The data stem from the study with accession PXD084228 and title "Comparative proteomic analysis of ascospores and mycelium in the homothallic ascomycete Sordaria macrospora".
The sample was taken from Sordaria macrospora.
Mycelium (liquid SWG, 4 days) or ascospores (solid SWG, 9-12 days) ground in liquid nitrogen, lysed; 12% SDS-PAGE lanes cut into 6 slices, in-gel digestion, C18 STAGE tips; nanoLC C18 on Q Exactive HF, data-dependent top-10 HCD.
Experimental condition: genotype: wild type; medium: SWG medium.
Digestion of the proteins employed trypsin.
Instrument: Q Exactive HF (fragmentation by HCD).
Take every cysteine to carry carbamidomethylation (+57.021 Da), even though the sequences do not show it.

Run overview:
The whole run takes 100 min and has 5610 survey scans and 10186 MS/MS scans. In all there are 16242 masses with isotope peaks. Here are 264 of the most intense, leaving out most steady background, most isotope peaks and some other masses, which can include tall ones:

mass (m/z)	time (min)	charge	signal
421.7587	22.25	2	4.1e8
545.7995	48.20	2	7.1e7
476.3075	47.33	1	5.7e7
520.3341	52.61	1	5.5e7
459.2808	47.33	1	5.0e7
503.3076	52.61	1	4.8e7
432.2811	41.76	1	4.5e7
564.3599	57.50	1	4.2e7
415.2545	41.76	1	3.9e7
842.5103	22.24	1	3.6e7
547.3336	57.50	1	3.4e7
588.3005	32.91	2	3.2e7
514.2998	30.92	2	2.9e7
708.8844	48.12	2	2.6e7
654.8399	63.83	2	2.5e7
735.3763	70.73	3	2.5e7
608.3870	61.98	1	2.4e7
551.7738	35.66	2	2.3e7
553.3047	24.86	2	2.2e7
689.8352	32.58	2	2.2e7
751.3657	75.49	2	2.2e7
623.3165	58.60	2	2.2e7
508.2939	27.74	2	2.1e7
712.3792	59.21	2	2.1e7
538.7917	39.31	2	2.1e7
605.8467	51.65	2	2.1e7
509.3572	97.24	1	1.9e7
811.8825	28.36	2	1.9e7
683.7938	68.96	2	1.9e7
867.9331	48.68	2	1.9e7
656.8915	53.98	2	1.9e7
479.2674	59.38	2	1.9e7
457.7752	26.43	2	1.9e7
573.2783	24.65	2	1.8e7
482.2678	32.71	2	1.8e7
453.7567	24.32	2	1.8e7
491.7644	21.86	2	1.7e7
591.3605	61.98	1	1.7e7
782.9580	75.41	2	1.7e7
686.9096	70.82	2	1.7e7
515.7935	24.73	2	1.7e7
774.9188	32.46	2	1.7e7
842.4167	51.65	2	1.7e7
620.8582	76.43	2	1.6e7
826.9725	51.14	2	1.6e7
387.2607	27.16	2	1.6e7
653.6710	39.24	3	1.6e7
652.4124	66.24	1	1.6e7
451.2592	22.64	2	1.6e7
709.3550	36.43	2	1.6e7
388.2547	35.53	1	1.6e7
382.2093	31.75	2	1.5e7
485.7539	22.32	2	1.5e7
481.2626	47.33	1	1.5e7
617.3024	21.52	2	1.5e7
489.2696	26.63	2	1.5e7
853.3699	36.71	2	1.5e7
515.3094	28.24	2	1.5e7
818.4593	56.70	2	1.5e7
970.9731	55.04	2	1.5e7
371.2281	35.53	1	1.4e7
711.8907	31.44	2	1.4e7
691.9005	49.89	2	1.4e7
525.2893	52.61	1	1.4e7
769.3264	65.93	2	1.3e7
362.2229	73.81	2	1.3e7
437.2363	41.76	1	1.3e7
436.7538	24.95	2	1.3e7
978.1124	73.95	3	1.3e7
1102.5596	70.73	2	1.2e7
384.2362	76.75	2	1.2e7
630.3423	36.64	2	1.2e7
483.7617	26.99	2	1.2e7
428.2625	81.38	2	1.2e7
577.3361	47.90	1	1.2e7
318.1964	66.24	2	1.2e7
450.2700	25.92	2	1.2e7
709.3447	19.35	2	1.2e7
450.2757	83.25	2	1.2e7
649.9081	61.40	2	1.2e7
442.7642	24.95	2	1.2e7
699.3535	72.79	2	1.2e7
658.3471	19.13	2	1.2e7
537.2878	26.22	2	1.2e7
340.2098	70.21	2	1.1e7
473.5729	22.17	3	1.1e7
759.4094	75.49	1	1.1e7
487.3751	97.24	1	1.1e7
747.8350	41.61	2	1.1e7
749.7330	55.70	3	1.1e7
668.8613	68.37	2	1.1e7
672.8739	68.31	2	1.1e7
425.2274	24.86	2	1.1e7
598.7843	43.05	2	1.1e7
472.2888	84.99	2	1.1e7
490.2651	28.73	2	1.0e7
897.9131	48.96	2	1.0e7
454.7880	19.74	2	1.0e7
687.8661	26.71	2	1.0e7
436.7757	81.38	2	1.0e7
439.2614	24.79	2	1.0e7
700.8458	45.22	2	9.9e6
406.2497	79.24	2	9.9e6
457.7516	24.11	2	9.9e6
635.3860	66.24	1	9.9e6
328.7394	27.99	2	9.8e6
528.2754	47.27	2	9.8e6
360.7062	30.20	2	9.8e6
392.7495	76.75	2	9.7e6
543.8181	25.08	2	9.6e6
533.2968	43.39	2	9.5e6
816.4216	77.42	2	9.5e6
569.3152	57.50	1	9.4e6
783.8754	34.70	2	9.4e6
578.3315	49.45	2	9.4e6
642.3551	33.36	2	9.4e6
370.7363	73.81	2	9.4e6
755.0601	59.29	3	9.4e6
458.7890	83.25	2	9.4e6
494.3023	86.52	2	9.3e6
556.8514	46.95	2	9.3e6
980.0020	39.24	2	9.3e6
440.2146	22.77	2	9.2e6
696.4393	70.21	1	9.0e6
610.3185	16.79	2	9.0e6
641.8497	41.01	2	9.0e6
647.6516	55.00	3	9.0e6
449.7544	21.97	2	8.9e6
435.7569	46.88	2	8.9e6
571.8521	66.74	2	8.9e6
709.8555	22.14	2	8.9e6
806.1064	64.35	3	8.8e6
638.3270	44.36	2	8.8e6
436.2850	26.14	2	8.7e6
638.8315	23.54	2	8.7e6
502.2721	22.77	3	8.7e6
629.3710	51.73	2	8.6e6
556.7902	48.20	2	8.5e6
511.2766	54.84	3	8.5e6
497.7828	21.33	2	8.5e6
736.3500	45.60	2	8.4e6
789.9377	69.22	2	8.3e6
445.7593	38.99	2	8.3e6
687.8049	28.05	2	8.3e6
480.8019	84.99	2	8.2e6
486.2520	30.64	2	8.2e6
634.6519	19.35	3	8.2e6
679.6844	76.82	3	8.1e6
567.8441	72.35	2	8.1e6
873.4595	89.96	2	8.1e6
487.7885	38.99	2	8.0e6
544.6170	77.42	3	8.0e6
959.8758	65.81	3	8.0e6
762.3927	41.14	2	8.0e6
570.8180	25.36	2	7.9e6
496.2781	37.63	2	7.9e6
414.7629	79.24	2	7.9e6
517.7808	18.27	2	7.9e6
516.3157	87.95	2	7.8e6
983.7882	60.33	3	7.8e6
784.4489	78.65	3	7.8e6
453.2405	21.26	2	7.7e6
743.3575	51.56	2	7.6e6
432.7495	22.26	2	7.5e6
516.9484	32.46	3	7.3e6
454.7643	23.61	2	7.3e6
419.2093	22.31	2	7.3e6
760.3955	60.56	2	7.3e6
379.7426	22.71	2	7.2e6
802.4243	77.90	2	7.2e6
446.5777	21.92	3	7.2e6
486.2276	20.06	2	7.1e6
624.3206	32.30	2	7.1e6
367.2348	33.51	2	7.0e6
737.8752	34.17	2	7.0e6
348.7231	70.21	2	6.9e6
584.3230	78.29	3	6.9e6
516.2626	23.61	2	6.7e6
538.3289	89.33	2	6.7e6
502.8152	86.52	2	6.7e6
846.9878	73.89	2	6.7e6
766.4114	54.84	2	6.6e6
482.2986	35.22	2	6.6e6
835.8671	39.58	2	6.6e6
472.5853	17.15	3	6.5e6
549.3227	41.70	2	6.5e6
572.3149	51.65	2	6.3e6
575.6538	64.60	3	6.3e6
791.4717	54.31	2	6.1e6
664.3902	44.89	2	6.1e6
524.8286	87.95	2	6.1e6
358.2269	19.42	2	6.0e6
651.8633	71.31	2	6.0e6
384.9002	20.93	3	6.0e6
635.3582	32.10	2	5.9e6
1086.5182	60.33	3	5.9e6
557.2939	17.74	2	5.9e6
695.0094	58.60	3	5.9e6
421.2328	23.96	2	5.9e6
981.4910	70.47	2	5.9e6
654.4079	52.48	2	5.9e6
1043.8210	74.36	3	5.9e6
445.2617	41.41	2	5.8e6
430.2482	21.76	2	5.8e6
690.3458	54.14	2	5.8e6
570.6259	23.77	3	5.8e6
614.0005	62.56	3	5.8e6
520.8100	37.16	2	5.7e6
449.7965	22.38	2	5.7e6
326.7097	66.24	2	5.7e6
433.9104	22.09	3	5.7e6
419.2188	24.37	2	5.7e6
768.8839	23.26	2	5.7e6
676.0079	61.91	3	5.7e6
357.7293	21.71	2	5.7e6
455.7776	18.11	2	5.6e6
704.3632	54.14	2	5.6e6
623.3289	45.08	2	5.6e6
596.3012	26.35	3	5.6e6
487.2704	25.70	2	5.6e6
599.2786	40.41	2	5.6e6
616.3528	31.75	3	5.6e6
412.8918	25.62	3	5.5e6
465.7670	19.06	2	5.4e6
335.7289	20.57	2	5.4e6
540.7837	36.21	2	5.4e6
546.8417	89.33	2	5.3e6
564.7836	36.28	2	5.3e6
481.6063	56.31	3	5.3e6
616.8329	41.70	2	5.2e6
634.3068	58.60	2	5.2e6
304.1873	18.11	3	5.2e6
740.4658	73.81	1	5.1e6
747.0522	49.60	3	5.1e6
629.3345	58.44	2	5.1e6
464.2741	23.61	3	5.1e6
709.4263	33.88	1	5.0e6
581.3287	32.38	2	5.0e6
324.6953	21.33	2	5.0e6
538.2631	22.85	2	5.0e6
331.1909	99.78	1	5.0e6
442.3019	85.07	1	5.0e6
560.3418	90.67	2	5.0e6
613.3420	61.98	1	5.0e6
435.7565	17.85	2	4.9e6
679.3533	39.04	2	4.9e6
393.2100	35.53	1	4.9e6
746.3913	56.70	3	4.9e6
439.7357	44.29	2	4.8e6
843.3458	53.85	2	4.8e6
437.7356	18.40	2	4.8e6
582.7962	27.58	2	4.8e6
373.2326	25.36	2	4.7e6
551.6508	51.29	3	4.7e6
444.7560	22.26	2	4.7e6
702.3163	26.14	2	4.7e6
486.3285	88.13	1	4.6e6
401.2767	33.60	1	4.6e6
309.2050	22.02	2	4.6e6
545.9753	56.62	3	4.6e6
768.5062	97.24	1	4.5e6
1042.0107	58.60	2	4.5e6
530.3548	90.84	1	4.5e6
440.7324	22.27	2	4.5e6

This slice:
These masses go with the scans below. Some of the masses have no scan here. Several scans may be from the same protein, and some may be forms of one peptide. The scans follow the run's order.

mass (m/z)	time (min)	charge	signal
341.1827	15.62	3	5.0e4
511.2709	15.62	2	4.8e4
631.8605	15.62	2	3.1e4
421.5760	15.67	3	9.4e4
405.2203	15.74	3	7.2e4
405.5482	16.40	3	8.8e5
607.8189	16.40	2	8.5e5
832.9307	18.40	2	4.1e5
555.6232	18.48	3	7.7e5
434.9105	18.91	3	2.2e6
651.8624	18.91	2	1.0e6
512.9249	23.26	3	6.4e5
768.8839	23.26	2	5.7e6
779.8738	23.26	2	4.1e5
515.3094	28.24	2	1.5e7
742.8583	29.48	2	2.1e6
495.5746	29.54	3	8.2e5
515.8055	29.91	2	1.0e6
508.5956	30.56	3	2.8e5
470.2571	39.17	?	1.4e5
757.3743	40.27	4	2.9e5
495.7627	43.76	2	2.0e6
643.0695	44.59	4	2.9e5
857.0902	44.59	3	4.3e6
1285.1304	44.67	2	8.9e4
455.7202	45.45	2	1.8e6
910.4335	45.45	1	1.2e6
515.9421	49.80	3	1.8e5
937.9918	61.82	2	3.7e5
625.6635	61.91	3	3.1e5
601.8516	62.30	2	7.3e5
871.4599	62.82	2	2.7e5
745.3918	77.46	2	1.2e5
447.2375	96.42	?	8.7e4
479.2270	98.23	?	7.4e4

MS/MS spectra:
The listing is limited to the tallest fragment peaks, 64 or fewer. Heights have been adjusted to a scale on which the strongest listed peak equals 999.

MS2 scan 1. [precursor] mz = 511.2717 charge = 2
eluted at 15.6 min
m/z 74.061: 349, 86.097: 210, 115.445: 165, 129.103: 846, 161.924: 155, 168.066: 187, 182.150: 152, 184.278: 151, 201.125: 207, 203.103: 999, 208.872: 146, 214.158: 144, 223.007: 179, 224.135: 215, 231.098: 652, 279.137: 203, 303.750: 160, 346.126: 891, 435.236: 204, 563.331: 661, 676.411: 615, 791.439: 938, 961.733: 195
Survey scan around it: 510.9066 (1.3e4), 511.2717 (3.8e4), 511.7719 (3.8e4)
Top hit: TEDIKRPY
Estimated confidence: near certain, 99%
Source protein: 60S ribosomal protein L20 (SMACR_04642, A0A8S8ZD50)
Marked peaks: a1 at 74.061; L/I immonium at 86.097; a2 at 203.103; b2 at 231.098; y2 at 279.137; b3 at 346.126; y3 at 435.236; y4 at 563.331; y5 at 676.411; y6 at 791.439

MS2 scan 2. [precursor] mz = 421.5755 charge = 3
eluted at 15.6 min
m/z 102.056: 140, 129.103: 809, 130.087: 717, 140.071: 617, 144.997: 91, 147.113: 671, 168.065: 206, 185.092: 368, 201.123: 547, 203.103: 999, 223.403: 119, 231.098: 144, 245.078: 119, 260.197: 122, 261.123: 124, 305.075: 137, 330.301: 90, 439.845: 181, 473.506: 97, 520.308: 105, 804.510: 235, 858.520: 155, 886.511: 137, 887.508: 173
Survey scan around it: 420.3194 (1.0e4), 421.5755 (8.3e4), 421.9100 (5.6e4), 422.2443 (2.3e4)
Against scan 1, the neutral mass is about 241.18 Da heavier. The peaks in common include scan 1's b2. Moved by the same mass: that scan's y2 to 520.308 (y4 here), y4 to 804.510 (y6 here).
Top hit: TEDIKRPYIK
Estimated confidence: near certain, 99%
Source protein: 60S ribosomal protein L20 (SMACR_04642, A0A8S8ZD50)
Marked peaks: E immonium at 102.056; y1-H2O at 129.103; y1-NH3 at 130.087; y1 at 147.113; a2 at 203.103; b2 at 231.098; internal ED at 245.078; y2 at 260.197; internal PY at 261.123; y4 at 520.308; y6 at 804.510

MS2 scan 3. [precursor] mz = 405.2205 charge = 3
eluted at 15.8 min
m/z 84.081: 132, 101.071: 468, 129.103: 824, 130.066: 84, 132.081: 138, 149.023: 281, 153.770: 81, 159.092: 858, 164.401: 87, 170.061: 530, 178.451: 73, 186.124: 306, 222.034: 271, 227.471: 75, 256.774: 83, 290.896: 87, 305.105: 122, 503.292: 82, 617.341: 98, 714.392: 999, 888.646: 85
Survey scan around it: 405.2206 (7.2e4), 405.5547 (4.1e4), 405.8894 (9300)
Top hit: GAWGKPNGTVAR
Estimated confidence: likely, 80%
Source protein: Uncharacterized protein (SMACR_05514, A0A8S8ZXK1), if the peptide is right
Marked peaks: K-NH3 immonium at 84.081; a2 at 101.071; W immonium at 159.092; internal GK at 186.124; y5 at 503.292; y6 at 617.341; y7 at 714.392

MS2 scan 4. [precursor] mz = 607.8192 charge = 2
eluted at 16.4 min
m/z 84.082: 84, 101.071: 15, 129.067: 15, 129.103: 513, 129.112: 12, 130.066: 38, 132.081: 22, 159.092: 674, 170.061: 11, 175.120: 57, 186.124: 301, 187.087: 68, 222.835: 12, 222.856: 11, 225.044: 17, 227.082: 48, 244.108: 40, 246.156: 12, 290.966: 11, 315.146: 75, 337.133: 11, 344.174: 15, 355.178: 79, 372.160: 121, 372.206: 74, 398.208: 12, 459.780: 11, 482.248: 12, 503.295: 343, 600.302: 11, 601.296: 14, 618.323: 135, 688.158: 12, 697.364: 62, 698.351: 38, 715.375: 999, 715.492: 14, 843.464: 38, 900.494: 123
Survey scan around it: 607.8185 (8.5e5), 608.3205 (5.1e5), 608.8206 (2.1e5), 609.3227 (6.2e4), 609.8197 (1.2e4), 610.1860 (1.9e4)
Top hit: GAWGKPN(deam)GTVAR
Estimated confidence: near certain, 99%
Source protein: Uncharacterized protein (SMACR_05514, A0A8S8ZXK1)
Marked peaks: K-NH3 immonium at 84.082; a2 at 101.071; b2 at 129.067; R immonium at 129.112; W immonium at 159.092; y1 at 175.120; internal GK at 186.124; internal WG at 244.108; y2 at 246.156; b3 at 315.146; internal WGK at 372.206; b5-H2O at 482.248; y5 at 503.295; y6-NH3 at 601.296; y6 at 618.323; y7-H2O at 697.364; y7-NH3 at 698.351; y7 at 715.375; y8 at 843.464; y9 at 900.494

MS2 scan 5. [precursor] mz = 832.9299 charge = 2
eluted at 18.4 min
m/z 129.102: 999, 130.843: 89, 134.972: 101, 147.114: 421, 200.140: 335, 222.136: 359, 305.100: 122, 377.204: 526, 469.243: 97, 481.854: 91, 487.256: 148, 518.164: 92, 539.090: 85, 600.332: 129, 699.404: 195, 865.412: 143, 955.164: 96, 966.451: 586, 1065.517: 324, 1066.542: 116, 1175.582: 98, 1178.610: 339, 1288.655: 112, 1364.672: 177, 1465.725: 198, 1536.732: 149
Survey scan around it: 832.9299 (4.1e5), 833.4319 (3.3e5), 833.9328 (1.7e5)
Top hit: KATGEIVTCNTITEK
Estimated confidence: near certain, 99%
Source protein: 60S ribosomal protein L20 (SMACR_04642, A0A8S8ZD50)
Marked peaks: y1-H2O at 129.102; y1 at 147.114; b2 at 200.140; y3 at 377.204; b5-H2O at 469.243; b5 at 487.256; b6 at 600.332; b7 at 699.404; y7 at 865.412; y8 at 966.451; y9 at 1065.517; b11 at 1175.582; y10 at 1178.610; b12 at 1288.655; y12 at 1364.672; y13 at 1465.725; y14 at 1536.732

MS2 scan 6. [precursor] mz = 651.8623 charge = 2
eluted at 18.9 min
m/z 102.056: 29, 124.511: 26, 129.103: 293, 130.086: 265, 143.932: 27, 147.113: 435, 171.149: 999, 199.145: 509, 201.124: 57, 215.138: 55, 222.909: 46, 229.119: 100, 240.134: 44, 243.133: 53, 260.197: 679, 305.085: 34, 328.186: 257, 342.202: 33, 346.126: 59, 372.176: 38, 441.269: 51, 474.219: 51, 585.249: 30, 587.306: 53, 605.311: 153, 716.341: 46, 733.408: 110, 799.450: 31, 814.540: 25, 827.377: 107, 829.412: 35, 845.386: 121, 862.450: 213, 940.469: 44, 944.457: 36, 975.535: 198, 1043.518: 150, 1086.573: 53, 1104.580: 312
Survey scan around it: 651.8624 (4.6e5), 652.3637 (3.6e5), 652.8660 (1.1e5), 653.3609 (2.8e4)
Top hit: VVELEKTEDIK
Estimated confidence: near certain, 99%
Source protein: 60S ribosomal protein L20 (SMACR_04642, A0A8S8ZD50)
Marked peaks: E immonium at 102.056; y1-H2O at 129.103; y1-NH3 at 130.086; y1 at 147.113; a2 at 171.149; b2 at 199.145; internal VE-CO at 201.124; internal EL-CO at 215.138; internal VE at 229.119; internal EL at 243.133; y2 at 260.197; b3 at 328.186; internal VEL at 342.202; internal TED at 346.126; internal ELE at 372.176; b4 at 441.269; internal KTED at 474.219; y5-H2O at 587.306; y5 at 605.311; y6 at 733.408; b7 at 799.450; y7 at 862.450; y8 at 975.535; b9 at 1043.518; y9-H2O at 1086.573; y9 at 1104.580

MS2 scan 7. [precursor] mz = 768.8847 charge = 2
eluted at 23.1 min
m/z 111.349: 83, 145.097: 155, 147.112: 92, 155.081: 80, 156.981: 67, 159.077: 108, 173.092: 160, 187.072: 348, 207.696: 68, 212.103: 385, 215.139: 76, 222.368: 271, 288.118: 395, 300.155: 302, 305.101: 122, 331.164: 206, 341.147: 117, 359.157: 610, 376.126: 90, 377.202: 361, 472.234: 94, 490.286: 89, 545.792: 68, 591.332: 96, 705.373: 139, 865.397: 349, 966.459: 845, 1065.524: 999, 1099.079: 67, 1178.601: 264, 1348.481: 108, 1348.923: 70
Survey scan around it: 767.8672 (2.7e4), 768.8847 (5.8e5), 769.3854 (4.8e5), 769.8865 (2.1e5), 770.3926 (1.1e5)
Against scan 5, the neutral mass is about 128.09 Da lighter. Shared peaks include scan 5's y1, y3, y7, y8, y9 and y10. Moved by the same mass: that scan's b5 to 359.157 (b4 here), b6 to 472.234 (b5 here).
Top hit: ATGEIVTCNTITEK
Estimated confidence: near certain, 99%
Source protein: 60S ribosomal protein L20 (SMACR_04642, A0A8S8ZD50)
Marked peaks: a2 at 145.097; y1 at 147.112; b2-H2O at 155.081; internal TG at 159.077; b2 at 173.092; internal GE at 187.072; b3-H2O at 212.103; internal TI at 215.139; internal TGE at 288.118; internal GEI at 300.155; b4-H2O at 341.147; b4 at 359.157; internal TCN at 376.126; y3 at 377.202; b5 at 472.234; y4 at 490.286; y5 at 591.332; y6 at 705.373; y7 at 865.397; y8 at 966.459; y9 at 1065.524; y10 at 1178.601

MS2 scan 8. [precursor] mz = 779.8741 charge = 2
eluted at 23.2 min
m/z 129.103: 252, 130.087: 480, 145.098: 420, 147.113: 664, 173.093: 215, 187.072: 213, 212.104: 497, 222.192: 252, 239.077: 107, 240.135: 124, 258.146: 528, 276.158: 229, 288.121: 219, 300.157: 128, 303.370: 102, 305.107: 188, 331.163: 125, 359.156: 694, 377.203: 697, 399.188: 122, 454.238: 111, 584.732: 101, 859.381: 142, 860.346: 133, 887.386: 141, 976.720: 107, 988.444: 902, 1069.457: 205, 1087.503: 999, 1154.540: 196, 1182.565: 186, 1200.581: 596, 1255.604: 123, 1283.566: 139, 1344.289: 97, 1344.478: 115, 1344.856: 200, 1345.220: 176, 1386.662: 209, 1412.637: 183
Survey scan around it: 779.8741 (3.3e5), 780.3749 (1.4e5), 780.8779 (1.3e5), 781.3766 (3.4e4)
Top hit: none found

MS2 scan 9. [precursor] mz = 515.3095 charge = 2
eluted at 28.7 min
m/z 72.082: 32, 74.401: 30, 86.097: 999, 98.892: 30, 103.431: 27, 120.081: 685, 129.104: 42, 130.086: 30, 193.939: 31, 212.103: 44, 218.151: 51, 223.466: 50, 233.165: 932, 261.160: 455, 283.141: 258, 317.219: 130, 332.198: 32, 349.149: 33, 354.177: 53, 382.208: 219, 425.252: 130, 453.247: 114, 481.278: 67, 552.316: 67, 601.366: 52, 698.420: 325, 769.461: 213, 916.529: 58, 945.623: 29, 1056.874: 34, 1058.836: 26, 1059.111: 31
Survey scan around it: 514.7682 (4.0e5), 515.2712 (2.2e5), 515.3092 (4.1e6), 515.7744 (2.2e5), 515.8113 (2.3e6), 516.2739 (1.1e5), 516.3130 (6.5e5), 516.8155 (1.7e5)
Top hit: IFAPNAVVAK
Estimated confidence: near certain, 99%
Source protein: 60S ribosomal protein L20 (SMACR_04642, A0A8S8ZD50)
Marked peaks: V immonium at 72.082; L/I immonium at 86.097; F immonium at 120.081; y1-H2O at 129.104; y1-NH3 at 130.086; internal PN at 212.103; y2 at 218.151; a2 at 233.165; b2 at 261.160; internal APN at 283.141; y3 at 317.219; b3 at 332.198; internal APNA at 354.177; internal PNAV at 382.208; internal PNAVV at 481.278; internal PNAVVA at 552.316; y6 at 601.366; y7 at 698.420; y8 at 769.461; y9 at 916.529

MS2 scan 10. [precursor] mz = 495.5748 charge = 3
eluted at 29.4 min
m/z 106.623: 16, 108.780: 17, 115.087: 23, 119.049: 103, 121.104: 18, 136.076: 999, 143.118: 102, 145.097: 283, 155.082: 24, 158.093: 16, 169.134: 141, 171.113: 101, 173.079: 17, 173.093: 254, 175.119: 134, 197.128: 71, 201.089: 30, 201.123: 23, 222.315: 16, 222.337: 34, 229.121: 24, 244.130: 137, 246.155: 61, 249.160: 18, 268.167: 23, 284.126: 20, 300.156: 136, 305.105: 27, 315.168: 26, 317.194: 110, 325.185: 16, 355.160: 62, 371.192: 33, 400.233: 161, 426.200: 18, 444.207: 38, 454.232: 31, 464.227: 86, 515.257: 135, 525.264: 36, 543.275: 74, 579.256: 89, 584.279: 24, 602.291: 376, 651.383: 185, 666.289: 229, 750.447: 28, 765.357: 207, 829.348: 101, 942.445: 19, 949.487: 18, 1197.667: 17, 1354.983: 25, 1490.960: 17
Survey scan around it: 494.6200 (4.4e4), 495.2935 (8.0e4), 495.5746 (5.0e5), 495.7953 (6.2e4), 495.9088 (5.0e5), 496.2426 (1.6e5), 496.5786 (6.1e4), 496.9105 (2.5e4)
Top hit: TAAVEALYSDM(ox)AAR
Estimated confidence: near certain, 99%
Source protein: 60S ribosomal protein L20 (SMACR_04642, A0A8S8ZD50)
Marked peaks: Y immonium at 136.076; internal AV-CO at 143.118; a2 at 145.097; b2-H2O at 155.082; y1-NH3 at 158.093; internal AV at 171.113; b2 at 173.093; y1 at 175.119; internal EA at 201.089; b3 at 244.130; y2 at 246.155; internal AVE at 300.156; y3 at 317.194; b4-H2O at 325.185; internal AAVE at 371.192; y4-CH4SO at 400.233; b5-H2O at 454.232; y4 at 464.227; y5-CH4SO at 515.257; b6-H2O at 525.264; b6 at 543.275; y5 at 579.256; y6-CH4SO at 602.291; y6 at 666.289; y7-CH4SO at 765.357; y7 at 829.348; y8 at 942.445

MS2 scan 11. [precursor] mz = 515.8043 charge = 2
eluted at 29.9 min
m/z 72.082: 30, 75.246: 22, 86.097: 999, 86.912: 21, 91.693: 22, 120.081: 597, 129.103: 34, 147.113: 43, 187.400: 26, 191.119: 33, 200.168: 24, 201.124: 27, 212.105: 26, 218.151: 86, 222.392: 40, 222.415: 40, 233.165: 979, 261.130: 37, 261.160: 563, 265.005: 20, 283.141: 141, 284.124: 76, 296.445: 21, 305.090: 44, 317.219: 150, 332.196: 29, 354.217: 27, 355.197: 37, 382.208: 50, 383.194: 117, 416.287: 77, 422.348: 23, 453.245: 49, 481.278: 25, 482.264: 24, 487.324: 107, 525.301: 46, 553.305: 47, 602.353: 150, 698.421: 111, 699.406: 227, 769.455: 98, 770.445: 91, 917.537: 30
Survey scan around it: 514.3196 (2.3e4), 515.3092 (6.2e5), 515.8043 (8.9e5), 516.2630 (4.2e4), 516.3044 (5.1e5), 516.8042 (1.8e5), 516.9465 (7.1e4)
Compared with scan 9, this peptide measures about 0.99 Da heavier. The peaks in common include that scan's b2, b3, y2 and y3. Shifted by that mass: that scan's y6 to 602.353, y7 to 699.406, y8 to 770.445.
Top hit: IFAPN(deam)AVVAK
Estimated confidence: near certain, 99%
Source protein: 60S ribosomal protein L20 (SMACR_04642, A0A8S8ZD50)
Marked peaks: V immonium at 72.082; L/I immonium at 86.097; F immonium at 120.081; y1-H2O at 129.103; y1 at 147.113; y2-NH3 at 201.124; y2 at 218.151; a2 at 233.165; b2 at 261.160; internal APN(deam) at 284.124; y3 at 317.219; b3 at 332.196; internal PN(deam)AV at 383.194; y4 at 416.287; internal PN(deam)AVV at 482.264; y5 at 487.324; y6 at 602.353; y7 at 699.406; y8 at 770.445

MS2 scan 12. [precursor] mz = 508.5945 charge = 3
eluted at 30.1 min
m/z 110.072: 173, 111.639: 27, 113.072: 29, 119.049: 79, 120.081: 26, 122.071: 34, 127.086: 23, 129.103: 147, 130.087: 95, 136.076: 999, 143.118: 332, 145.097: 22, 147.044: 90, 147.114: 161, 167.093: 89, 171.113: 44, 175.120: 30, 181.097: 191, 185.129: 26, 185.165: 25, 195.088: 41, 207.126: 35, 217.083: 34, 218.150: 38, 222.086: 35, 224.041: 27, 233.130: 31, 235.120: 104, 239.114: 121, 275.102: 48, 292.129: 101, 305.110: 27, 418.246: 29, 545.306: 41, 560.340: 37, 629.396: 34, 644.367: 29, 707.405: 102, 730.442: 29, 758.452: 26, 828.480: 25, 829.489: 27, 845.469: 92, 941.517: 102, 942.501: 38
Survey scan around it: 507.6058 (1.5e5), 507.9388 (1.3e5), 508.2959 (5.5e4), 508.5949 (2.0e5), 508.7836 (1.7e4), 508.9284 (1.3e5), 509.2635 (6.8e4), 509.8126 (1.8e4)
Top hit: YQYQPHFAGITAK
Estimated confidence: near certain, 99%
Source protein: Uncharacterized protein (SMACR_12814, A0A8S8ZH27)
Marked peaks: H immonium at 110.072; F immonium at 120.081; y1-H2O at 129.103; y1-NH3 at 130.087; Y immonium at 136.076; internal GI-CO at 143.118; y1 at 147.114; internal GI at 171.113; internal PH-CO at 207.126; y2 at 218.150; internal PH at 235.120; b2-NH3 at 275.102; b2 at 292.129; y6 at 560.340; y7 at 707.405; y9 at 941.517

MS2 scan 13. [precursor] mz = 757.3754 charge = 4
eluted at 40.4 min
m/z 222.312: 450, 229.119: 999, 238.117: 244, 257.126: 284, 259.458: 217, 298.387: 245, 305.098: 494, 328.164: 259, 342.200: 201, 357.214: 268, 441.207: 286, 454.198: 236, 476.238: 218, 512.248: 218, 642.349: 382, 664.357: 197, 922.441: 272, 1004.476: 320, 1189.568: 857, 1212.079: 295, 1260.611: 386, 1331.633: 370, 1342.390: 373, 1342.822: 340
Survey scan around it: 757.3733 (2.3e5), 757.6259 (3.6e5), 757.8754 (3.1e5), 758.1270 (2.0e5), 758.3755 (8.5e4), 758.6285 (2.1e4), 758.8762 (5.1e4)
Top hit: DLLSNVGSGGAAAAPSAGGAAAAGGAAAEEKAEEK
Estimated confidence: toss-up, 60%
Source protein: Large ribosomal subunit protein P1 (SMACR_05520, A0A8S8ZTY9), if the peptide is right
Marked peaks: b2 at 229.119; internal GGAA at 257.126; b3 at 342.200; internal PSAGGA at 441.207; y4 at 476.238; b6 at 642.349; y9 at 1004.476; y12 at 1189.568; y13 at 1260.611; y14 at 1331.633

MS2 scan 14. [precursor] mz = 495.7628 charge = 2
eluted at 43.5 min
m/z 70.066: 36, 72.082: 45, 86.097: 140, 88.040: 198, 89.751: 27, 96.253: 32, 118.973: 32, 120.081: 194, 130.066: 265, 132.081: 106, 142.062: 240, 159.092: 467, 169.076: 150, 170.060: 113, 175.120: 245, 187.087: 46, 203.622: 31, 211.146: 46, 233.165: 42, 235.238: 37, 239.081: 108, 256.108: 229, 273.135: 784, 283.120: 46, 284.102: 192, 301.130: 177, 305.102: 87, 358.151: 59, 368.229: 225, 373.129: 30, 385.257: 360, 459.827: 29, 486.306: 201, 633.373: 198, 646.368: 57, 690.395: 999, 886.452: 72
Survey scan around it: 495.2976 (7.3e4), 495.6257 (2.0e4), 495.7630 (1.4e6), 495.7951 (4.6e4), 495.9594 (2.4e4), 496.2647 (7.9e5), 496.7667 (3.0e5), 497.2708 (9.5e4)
Top hit: NWGFTPLR
Estimated confidence: near certain, 99%
Source protein: Uncharacterized protein (SMACR_05514, A0A8S8ZXK1)
Marked peaks: P immonium at 70.066; L/I immonium at 86.097; F immonium at 120.081; W immonium at 159.092; y1 at 175.120; internal PL at 211.146; a2 at 273.135; b2-H2O at 283.120; b2-NH3 at 284.102; b2 at 301.130; b3 at 358.151; y3-NH3 at 368.229; y3 at 385.257; y4 at 486.306; y5 at 633.373; y6 at 690.395

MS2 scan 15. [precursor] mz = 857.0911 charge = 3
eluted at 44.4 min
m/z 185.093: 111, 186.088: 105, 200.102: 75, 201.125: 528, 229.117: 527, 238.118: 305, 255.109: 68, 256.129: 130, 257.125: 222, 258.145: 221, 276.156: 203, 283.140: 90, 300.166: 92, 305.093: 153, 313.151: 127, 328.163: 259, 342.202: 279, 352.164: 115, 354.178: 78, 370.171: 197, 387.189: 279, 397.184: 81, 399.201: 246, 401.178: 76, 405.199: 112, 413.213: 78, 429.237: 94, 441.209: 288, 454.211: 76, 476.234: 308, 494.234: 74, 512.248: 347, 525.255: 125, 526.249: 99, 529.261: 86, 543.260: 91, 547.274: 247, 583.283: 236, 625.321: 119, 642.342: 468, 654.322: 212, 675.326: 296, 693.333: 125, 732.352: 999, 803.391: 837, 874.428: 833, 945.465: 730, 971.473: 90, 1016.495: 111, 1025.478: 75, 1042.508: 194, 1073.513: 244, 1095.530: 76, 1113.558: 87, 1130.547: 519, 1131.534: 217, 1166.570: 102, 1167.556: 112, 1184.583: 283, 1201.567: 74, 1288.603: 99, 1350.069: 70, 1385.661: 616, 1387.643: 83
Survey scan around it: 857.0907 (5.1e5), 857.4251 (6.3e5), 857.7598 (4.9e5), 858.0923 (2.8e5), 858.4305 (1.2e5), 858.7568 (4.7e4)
Top hit: DLLSNVGSGGAAAAPSAGGAAAAGGAAAEEK
Estimated confidence: near certain, 99%
Source protein: Large ribosomal subunit protein P1 (SMACR_05520, A0A8S8ZTY9)
Marked peaks: internal PS at 185.093; internal GGA at 186.088; internal GAA at 200.102; a2 at 201.125; b2 at 229.117; internal APS-H2O at 238.118; internal APS at 256.129; internal GGAA at 257.125; y2-H2O at 258.145; y2 at 276.156; internal PSAG at 313.151; b3 at 342.202; internal PSAGG at 370.171; y3-H2O at 387.189; y3 at 405.199; b4 at 429.237; internal PSAGGA at 441.209; y4 at 476.234; b5-NH3 at 526.249; y5-H2O at 529.261; y5 at 547.274; b6-NH3 at 625.321; b6 at 642.342; y7 at 675.326; y17++ at 693.333; y8 at 732.352; y9 at 803.391; y10 at 874.428; y11 at 945.465; b11 at 971.473; y12 at 1016.495; b12-NH3 at 1025.478; b12 at 1042.508; y13 at 1073.513; b13-H2O at 1095.530; b13 at 1113.558; y14 at 1130.547; b14-H2O at 1166.570; b14-NH3 at 1167.556; b14 at 1184.583; y15 at 1201.567; y16 at 1288.603; y17 at 1385.661

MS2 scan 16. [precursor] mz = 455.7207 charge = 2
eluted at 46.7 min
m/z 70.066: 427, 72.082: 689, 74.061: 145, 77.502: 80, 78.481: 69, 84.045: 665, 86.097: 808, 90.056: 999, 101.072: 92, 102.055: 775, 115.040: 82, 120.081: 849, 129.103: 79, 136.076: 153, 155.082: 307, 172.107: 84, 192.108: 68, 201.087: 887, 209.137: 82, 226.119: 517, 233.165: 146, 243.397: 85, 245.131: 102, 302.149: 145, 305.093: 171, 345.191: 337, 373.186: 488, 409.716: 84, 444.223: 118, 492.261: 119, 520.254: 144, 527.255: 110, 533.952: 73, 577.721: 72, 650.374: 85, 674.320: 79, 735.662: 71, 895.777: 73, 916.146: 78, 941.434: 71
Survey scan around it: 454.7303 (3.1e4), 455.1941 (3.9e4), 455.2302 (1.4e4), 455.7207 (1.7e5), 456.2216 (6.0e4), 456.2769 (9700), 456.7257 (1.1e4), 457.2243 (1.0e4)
Top hit: FPGAFATEA
Estimated confidence: near certain, 99%
Source protein: Uncharacterized protein (SMACR_05514, A0A8S8ZXK1)
Marked peaks: P immonium at 70.066; T immonium at 74.061; E-H2O immonium at 84.045; y1 at 90.056; E immonium at 102.055; F immonium at 120.081; y2-H2O at 201.087; internal PGA at 226.119; b2 at 245.131; b3 at 302.149; a4 at 345.191; b4 at 373.186; internal PGAFA at 444.223; a5 at 492.261; b5 at 520.254

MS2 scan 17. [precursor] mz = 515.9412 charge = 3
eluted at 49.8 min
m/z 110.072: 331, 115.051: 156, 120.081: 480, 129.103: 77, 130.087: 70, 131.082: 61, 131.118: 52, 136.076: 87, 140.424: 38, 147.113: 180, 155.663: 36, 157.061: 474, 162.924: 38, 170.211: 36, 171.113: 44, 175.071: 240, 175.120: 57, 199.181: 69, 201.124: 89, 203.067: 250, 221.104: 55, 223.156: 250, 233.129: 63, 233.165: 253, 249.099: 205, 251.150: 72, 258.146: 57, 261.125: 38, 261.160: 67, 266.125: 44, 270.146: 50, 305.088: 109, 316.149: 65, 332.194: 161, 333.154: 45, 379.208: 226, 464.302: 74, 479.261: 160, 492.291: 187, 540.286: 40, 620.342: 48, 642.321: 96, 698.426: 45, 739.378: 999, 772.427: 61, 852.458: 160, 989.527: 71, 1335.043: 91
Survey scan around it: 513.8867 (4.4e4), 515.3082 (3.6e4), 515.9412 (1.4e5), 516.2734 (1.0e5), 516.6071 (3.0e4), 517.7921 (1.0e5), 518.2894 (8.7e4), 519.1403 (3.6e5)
Top hit: SDLLQHIPYFGQK
Estimated confidence: near certain, 99%
Source protein: Uncharacterized protein (SMACR_12814, A0A8S8ZH27)
Marked peaks: H immonium at 110.072; F immonium at 120.081; y1-H2O at 129.103; y1-NH3 at 130.087; Y immonium at 136.076; y1 at 147.113; a2 at 175.071; b2 at 203.067; internal HI-CO at 223.156; internal PY-CO at 233.129; internal HI at 251.150; y2-NH3 at 258.146; internal PY at 261.125; internal QH at 266.125; b3 at 316.149; y3 at 332.194; internal FGQ at 333.154; internal LQH at 379.208; y4 at 479.261; internal LLQH at 492.291; y5 at 642.321; y6 at 739.378; y7 at 852.458; y8 at 989.527

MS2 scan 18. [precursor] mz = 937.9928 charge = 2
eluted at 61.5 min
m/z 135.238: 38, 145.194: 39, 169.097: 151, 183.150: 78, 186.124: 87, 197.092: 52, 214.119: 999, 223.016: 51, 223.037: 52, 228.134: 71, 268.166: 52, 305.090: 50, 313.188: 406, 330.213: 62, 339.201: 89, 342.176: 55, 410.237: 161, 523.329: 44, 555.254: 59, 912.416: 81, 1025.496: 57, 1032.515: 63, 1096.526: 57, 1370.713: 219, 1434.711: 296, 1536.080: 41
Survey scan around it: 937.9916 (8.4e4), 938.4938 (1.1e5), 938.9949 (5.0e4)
Top hit: VNVQPIQAIEEVNM(ox)FK
Estimated confidence: very likely, 90%
Source protein: Nascent polypeptide-associated complex subunit beta (SMACR_02877, A0A8S8ZTW5)
Marked peaks: a2 at 186.124; b2-NH3 at 197.092; b2 at 214.119; internal VQ at 228.134; b3 at 313.188; internal QPI at 339.201; internal NVQ at 342.176; internal PIQA at 410.237; y4 at 555.254; y7 at 912.416; y8 at 1025.496; y9 at 1096.526; y12 at 1434.711

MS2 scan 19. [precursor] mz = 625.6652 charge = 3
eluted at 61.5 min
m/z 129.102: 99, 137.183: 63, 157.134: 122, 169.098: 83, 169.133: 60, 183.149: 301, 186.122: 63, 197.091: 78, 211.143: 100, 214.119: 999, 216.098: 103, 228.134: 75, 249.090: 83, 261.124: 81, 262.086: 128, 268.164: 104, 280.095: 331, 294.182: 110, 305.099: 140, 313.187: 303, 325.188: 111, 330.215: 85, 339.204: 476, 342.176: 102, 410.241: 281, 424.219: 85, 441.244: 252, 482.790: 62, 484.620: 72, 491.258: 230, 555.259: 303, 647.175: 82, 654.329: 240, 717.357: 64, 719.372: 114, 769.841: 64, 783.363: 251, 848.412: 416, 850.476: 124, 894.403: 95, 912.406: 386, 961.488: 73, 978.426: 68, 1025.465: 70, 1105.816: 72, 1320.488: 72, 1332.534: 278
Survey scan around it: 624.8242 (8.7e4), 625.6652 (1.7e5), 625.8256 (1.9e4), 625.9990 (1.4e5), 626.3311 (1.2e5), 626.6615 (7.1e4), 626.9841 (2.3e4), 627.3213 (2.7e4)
Same neutral mass as scan 18, in a different charge state and at about the same time. Recurring here: scan 18's b2, b3, y4 and y7.
Top hit: VNVQPIQAIEEVNM(ox)FK
Estimated confidence: near certain, 99%
Source protein: Nascent polypeptide-associated complex subunit beta (SMACR_02877, A0A8S8ZTW5)
Marked peaks: y1-H2O at 129.102; internal PI-CO at 183.149; a2 at 186.122; b2-NH3 at 197.091; internal PI at 211.143; b2 at 214.119; internal VQ at 228.134; internal NM(ox) at 262.086; y2 at 294.182; b3 at 313.187; internal VQP at 325.188; internal QPI at 339.204; internal NVQ at 342.176; internal PIQA at 410.241; b4-NH3 at 424.219; b4 at 441.244; y4-CH4SO at 491.258; y4 at 555.259; y5 at 654.329; y6-CH4SO at 719.372; y6 at 783.363; y7-CH4SO at 848.412; b8 at 850.476; y7-H2O at 894.403; y7 at 912.406

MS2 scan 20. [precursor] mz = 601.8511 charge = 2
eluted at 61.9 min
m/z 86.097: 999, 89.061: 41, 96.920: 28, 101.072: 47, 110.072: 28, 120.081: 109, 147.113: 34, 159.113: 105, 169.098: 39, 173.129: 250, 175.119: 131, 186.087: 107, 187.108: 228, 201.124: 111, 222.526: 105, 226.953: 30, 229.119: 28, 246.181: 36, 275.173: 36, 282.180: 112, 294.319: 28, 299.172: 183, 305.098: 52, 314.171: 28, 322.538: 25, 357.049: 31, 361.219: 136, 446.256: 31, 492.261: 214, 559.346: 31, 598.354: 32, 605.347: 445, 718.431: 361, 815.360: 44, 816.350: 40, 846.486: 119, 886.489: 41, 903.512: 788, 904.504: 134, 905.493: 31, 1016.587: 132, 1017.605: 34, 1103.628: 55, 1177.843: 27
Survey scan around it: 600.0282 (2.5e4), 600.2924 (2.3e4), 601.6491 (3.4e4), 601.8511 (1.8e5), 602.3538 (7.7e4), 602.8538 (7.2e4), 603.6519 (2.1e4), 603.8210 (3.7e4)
Top hit: VSIGQIIMSVR
Estimated confidence: near certain, 99%
Source protein: Uncharacterized protein (SMACR_05514, A0A8S8ZXK1)
Marked peaks: L/I immonium at 86.097; Q immonium at 101.072; a2 at 159.113; b2-H2O at 169.098; internal SI-CO at 173.129; y1 at 175.119; internal GQ at 186.087; b2 at 187.108; internal SI at 201.124; b3-H2O at 282.180; internal IGQ at 299.172; y3 at 361.219; y4 at 492.261; b6 at 598.354; y5 at 605.347; y6 at 718.431; y7 at 846.486; y8-NH3 at 886.489; y8 at 903.512; y9 at 1016.587; y10 at 1103.628

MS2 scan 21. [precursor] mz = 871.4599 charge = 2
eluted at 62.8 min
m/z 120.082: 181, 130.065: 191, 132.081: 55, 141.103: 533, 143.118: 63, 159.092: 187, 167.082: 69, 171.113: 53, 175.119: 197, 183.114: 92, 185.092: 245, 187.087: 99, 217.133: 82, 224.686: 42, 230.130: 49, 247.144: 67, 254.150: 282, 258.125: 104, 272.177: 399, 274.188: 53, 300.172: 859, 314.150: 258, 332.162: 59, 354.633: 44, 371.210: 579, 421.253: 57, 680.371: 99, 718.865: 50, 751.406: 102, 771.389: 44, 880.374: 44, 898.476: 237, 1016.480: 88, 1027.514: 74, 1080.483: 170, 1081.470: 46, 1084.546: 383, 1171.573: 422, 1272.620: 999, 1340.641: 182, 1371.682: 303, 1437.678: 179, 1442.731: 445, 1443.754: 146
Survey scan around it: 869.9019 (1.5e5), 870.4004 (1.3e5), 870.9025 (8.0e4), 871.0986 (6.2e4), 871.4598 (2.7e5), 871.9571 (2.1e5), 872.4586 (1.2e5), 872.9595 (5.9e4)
Top hit: LWAVTSGEFAGTTFVR
Estimated confidence: very likely, 90%
Source protein: Bet v1-like protein (SMACR_00808, A0A8S8ZYQ9)
Marked peaks: F immonium at 120.082; internal AV-CO at 143.118; W immonium at 159.092; internal AV at 171.113; y1 at 175.119; internal WA-CO at 230.130; internal FV at 247.144; internal WA at 258.125; a2 at 272.177; y2 at 274.188; b2 at 300.172; b3 at 371.210; y3 at 421.253; y6 at 680.371; y7 at 751.406; y8 at 898.476; y9 at 1027.514; y10 at 1084.546; y11 at 1171.573; y12 at 1272.620; y13 at 1371.682; y14 at 1442.731

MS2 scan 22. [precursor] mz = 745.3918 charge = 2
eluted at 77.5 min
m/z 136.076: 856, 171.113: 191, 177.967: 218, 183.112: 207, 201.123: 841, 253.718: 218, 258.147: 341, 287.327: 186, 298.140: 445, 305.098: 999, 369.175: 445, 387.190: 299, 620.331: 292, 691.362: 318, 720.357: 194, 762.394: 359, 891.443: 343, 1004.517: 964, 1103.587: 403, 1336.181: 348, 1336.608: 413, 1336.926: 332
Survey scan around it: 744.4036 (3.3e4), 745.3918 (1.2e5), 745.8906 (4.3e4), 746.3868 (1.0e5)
Top hit: unassigned

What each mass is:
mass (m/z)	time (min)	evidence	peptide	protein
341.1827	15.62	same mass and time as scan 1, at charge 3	TEDIKRPY	60S ribosomal protein L20 (A0A8S8ZD50)
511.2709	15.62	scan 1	TEDIKRPY	60S ribosomal protein L20 (A0A8S8ZD50)
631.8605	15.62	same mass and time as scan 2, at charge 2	TEDIKRPYIK	60S ribosomal protein L20 (A0A8S8ZD50)
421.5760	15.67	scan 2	TEDIKRPYIK	60S ribosomal protein L20 (A0A8S8ZD50)
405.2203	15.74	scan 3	GAWGKPNGTVAR (uncertain)	Uncharacterized protein (A0A8S8ZXK1), if the peptide is right
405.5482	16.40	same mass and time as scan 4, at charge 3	GAWGKPN(deam)GTVAR	Uncharacterized protein (A0A8S8ZXK1)
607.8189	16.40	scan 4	GAWGKPN(deam)GTVAR	Uncharacterized protein (A0A8S8ZXK1)
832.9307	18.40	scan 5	KATGEIVTCNTITEK	60S ribosomal protein L20 (A0A8S8ZD50)
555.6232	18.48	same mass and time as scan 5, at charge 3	KATGEIVTCNTITEK	60S ribosomal protein L20 (A0A8S8ZD50)
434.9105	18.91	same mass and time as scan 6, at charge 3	VVELEKTEDIK	60S ribosomal protein L20 (A0A8S8ZD50)
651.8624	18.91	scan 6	VVELEKTEDIK	60S ribosomal protein L20 (A0A8S8ZD50)
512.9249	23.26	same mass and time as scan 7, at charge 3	ATGEIVTCNTITEK	60S ribosomal protein L20 (A0A8S8ZD50)
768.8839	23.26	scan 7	ATGEIVTCNTITEK	60S ribosomal protein L20 (A0A8S8ZD50)
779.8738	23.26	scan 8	unlabelled	-
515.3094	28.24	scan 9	IFAPNAVVAK	60S ribosomal protein L20 (A0A8S8ZD50)
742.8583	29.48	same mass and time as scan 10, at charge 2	TAAVEALYSDM(ox)AAR	60S ribosomal protein L20 (A0A8S8ZD50)
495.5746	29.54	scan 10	TAAVEALYSDM(ox)AAR	60S ribosomal protein L20 (A0A8S8ZD50)
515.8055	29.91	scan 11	IFAPN(deam)AVVAK	60S ribosomal protein L20 (A0A8S8ZD50)
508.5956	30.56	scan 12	YQYQPHFAGITAK	Uncharacterized protein (A0A8S8ZH27)
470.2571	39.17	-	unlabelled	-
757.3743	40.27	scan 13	DLLSNVGSGGAAAAPSAGGAAAAGGAAAEEKAEEK (uncertain)	Large ribosomal subunit protein P1 (A0A8S8ZTY9), if the peptide is right
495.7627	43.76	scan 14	NWGFTPLR	Uncharacterized protein (A0A8S8ZXK1)
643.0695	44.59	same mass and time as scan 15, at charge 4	DLLSNVGSGGAAAAPSAGGAAAAGGAAAEEK	Large ribosomal subunit protein P1 (A0A8S8ZTY9)
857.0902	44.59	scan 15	DLLSNVGSGGAAAAPSAGGAAAAGGAAAEEK	Large ribosomal subunit protein P1 (A0A8S8ZTY9)
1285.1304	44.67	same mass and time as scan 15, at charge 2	DLLSNVGSGGAAAAPSAGGAAAAGGAAAEEK	Large ribosomal subunit protein P1 (A0A8S8ZTY9)
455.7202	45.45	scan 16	FPGAFATEA	Uncharacterized protein (A0A8S8ZXK1)
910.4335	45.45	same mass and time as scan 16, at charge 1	FPGAFATEA	Uncharacterized protein (A0A8S8ZXK1)
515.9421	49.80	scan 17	SDLLQHIPYFGQK	Uncharacterized protein (A0A8S8ZH27)
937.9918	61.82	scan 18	VNVQPIQAIEEVNM(ox)FK	Nascent polypeptide-associated complex subunit beta (A0A8S8ZTW5)
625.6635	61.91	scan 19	VNVQPIQAIEEVNM(ox)FK	Nascent polypeptide-associated complex subunit beta (A0A8S8ZTW5)
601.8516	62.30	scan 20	VSIGQIIMSVR	Uncharacterized protein (A0A8S8ZXK1)
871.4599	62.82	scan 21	LWAVTSGEFAGTTFVR	Bet v1-like protein (A0A8S8ZYQ9)
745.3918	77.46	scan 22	unlabelled	-
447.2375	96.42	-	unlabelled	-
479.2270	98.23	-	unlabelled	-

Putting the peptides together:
- Scans 1, 2, 5, 6, 7, 9, 10 and 11: 7 peptides of 60S ribosomal protein L20 (SMACR_04642, A0A8S8ZD50). These scans cover residues 3-12, 27-41, 74-87 and 100-115 of its 148 residues.
- Scans 4, 14, 16 and 20: 4 peptides of Uncharacterized protein (SMACR_05514, A0A8S8ZXK1). These scans cover residues 117-139, 170-177 and 213-221 of its 221 residues. Scan 3 may belong here too.
- Scans 12 and 17: 2 peptides of Uncharacterized protein (SMACR_12814, A0A8S8ZH27). These scans cover residues 22-34 and 66-78 of its 91 residues.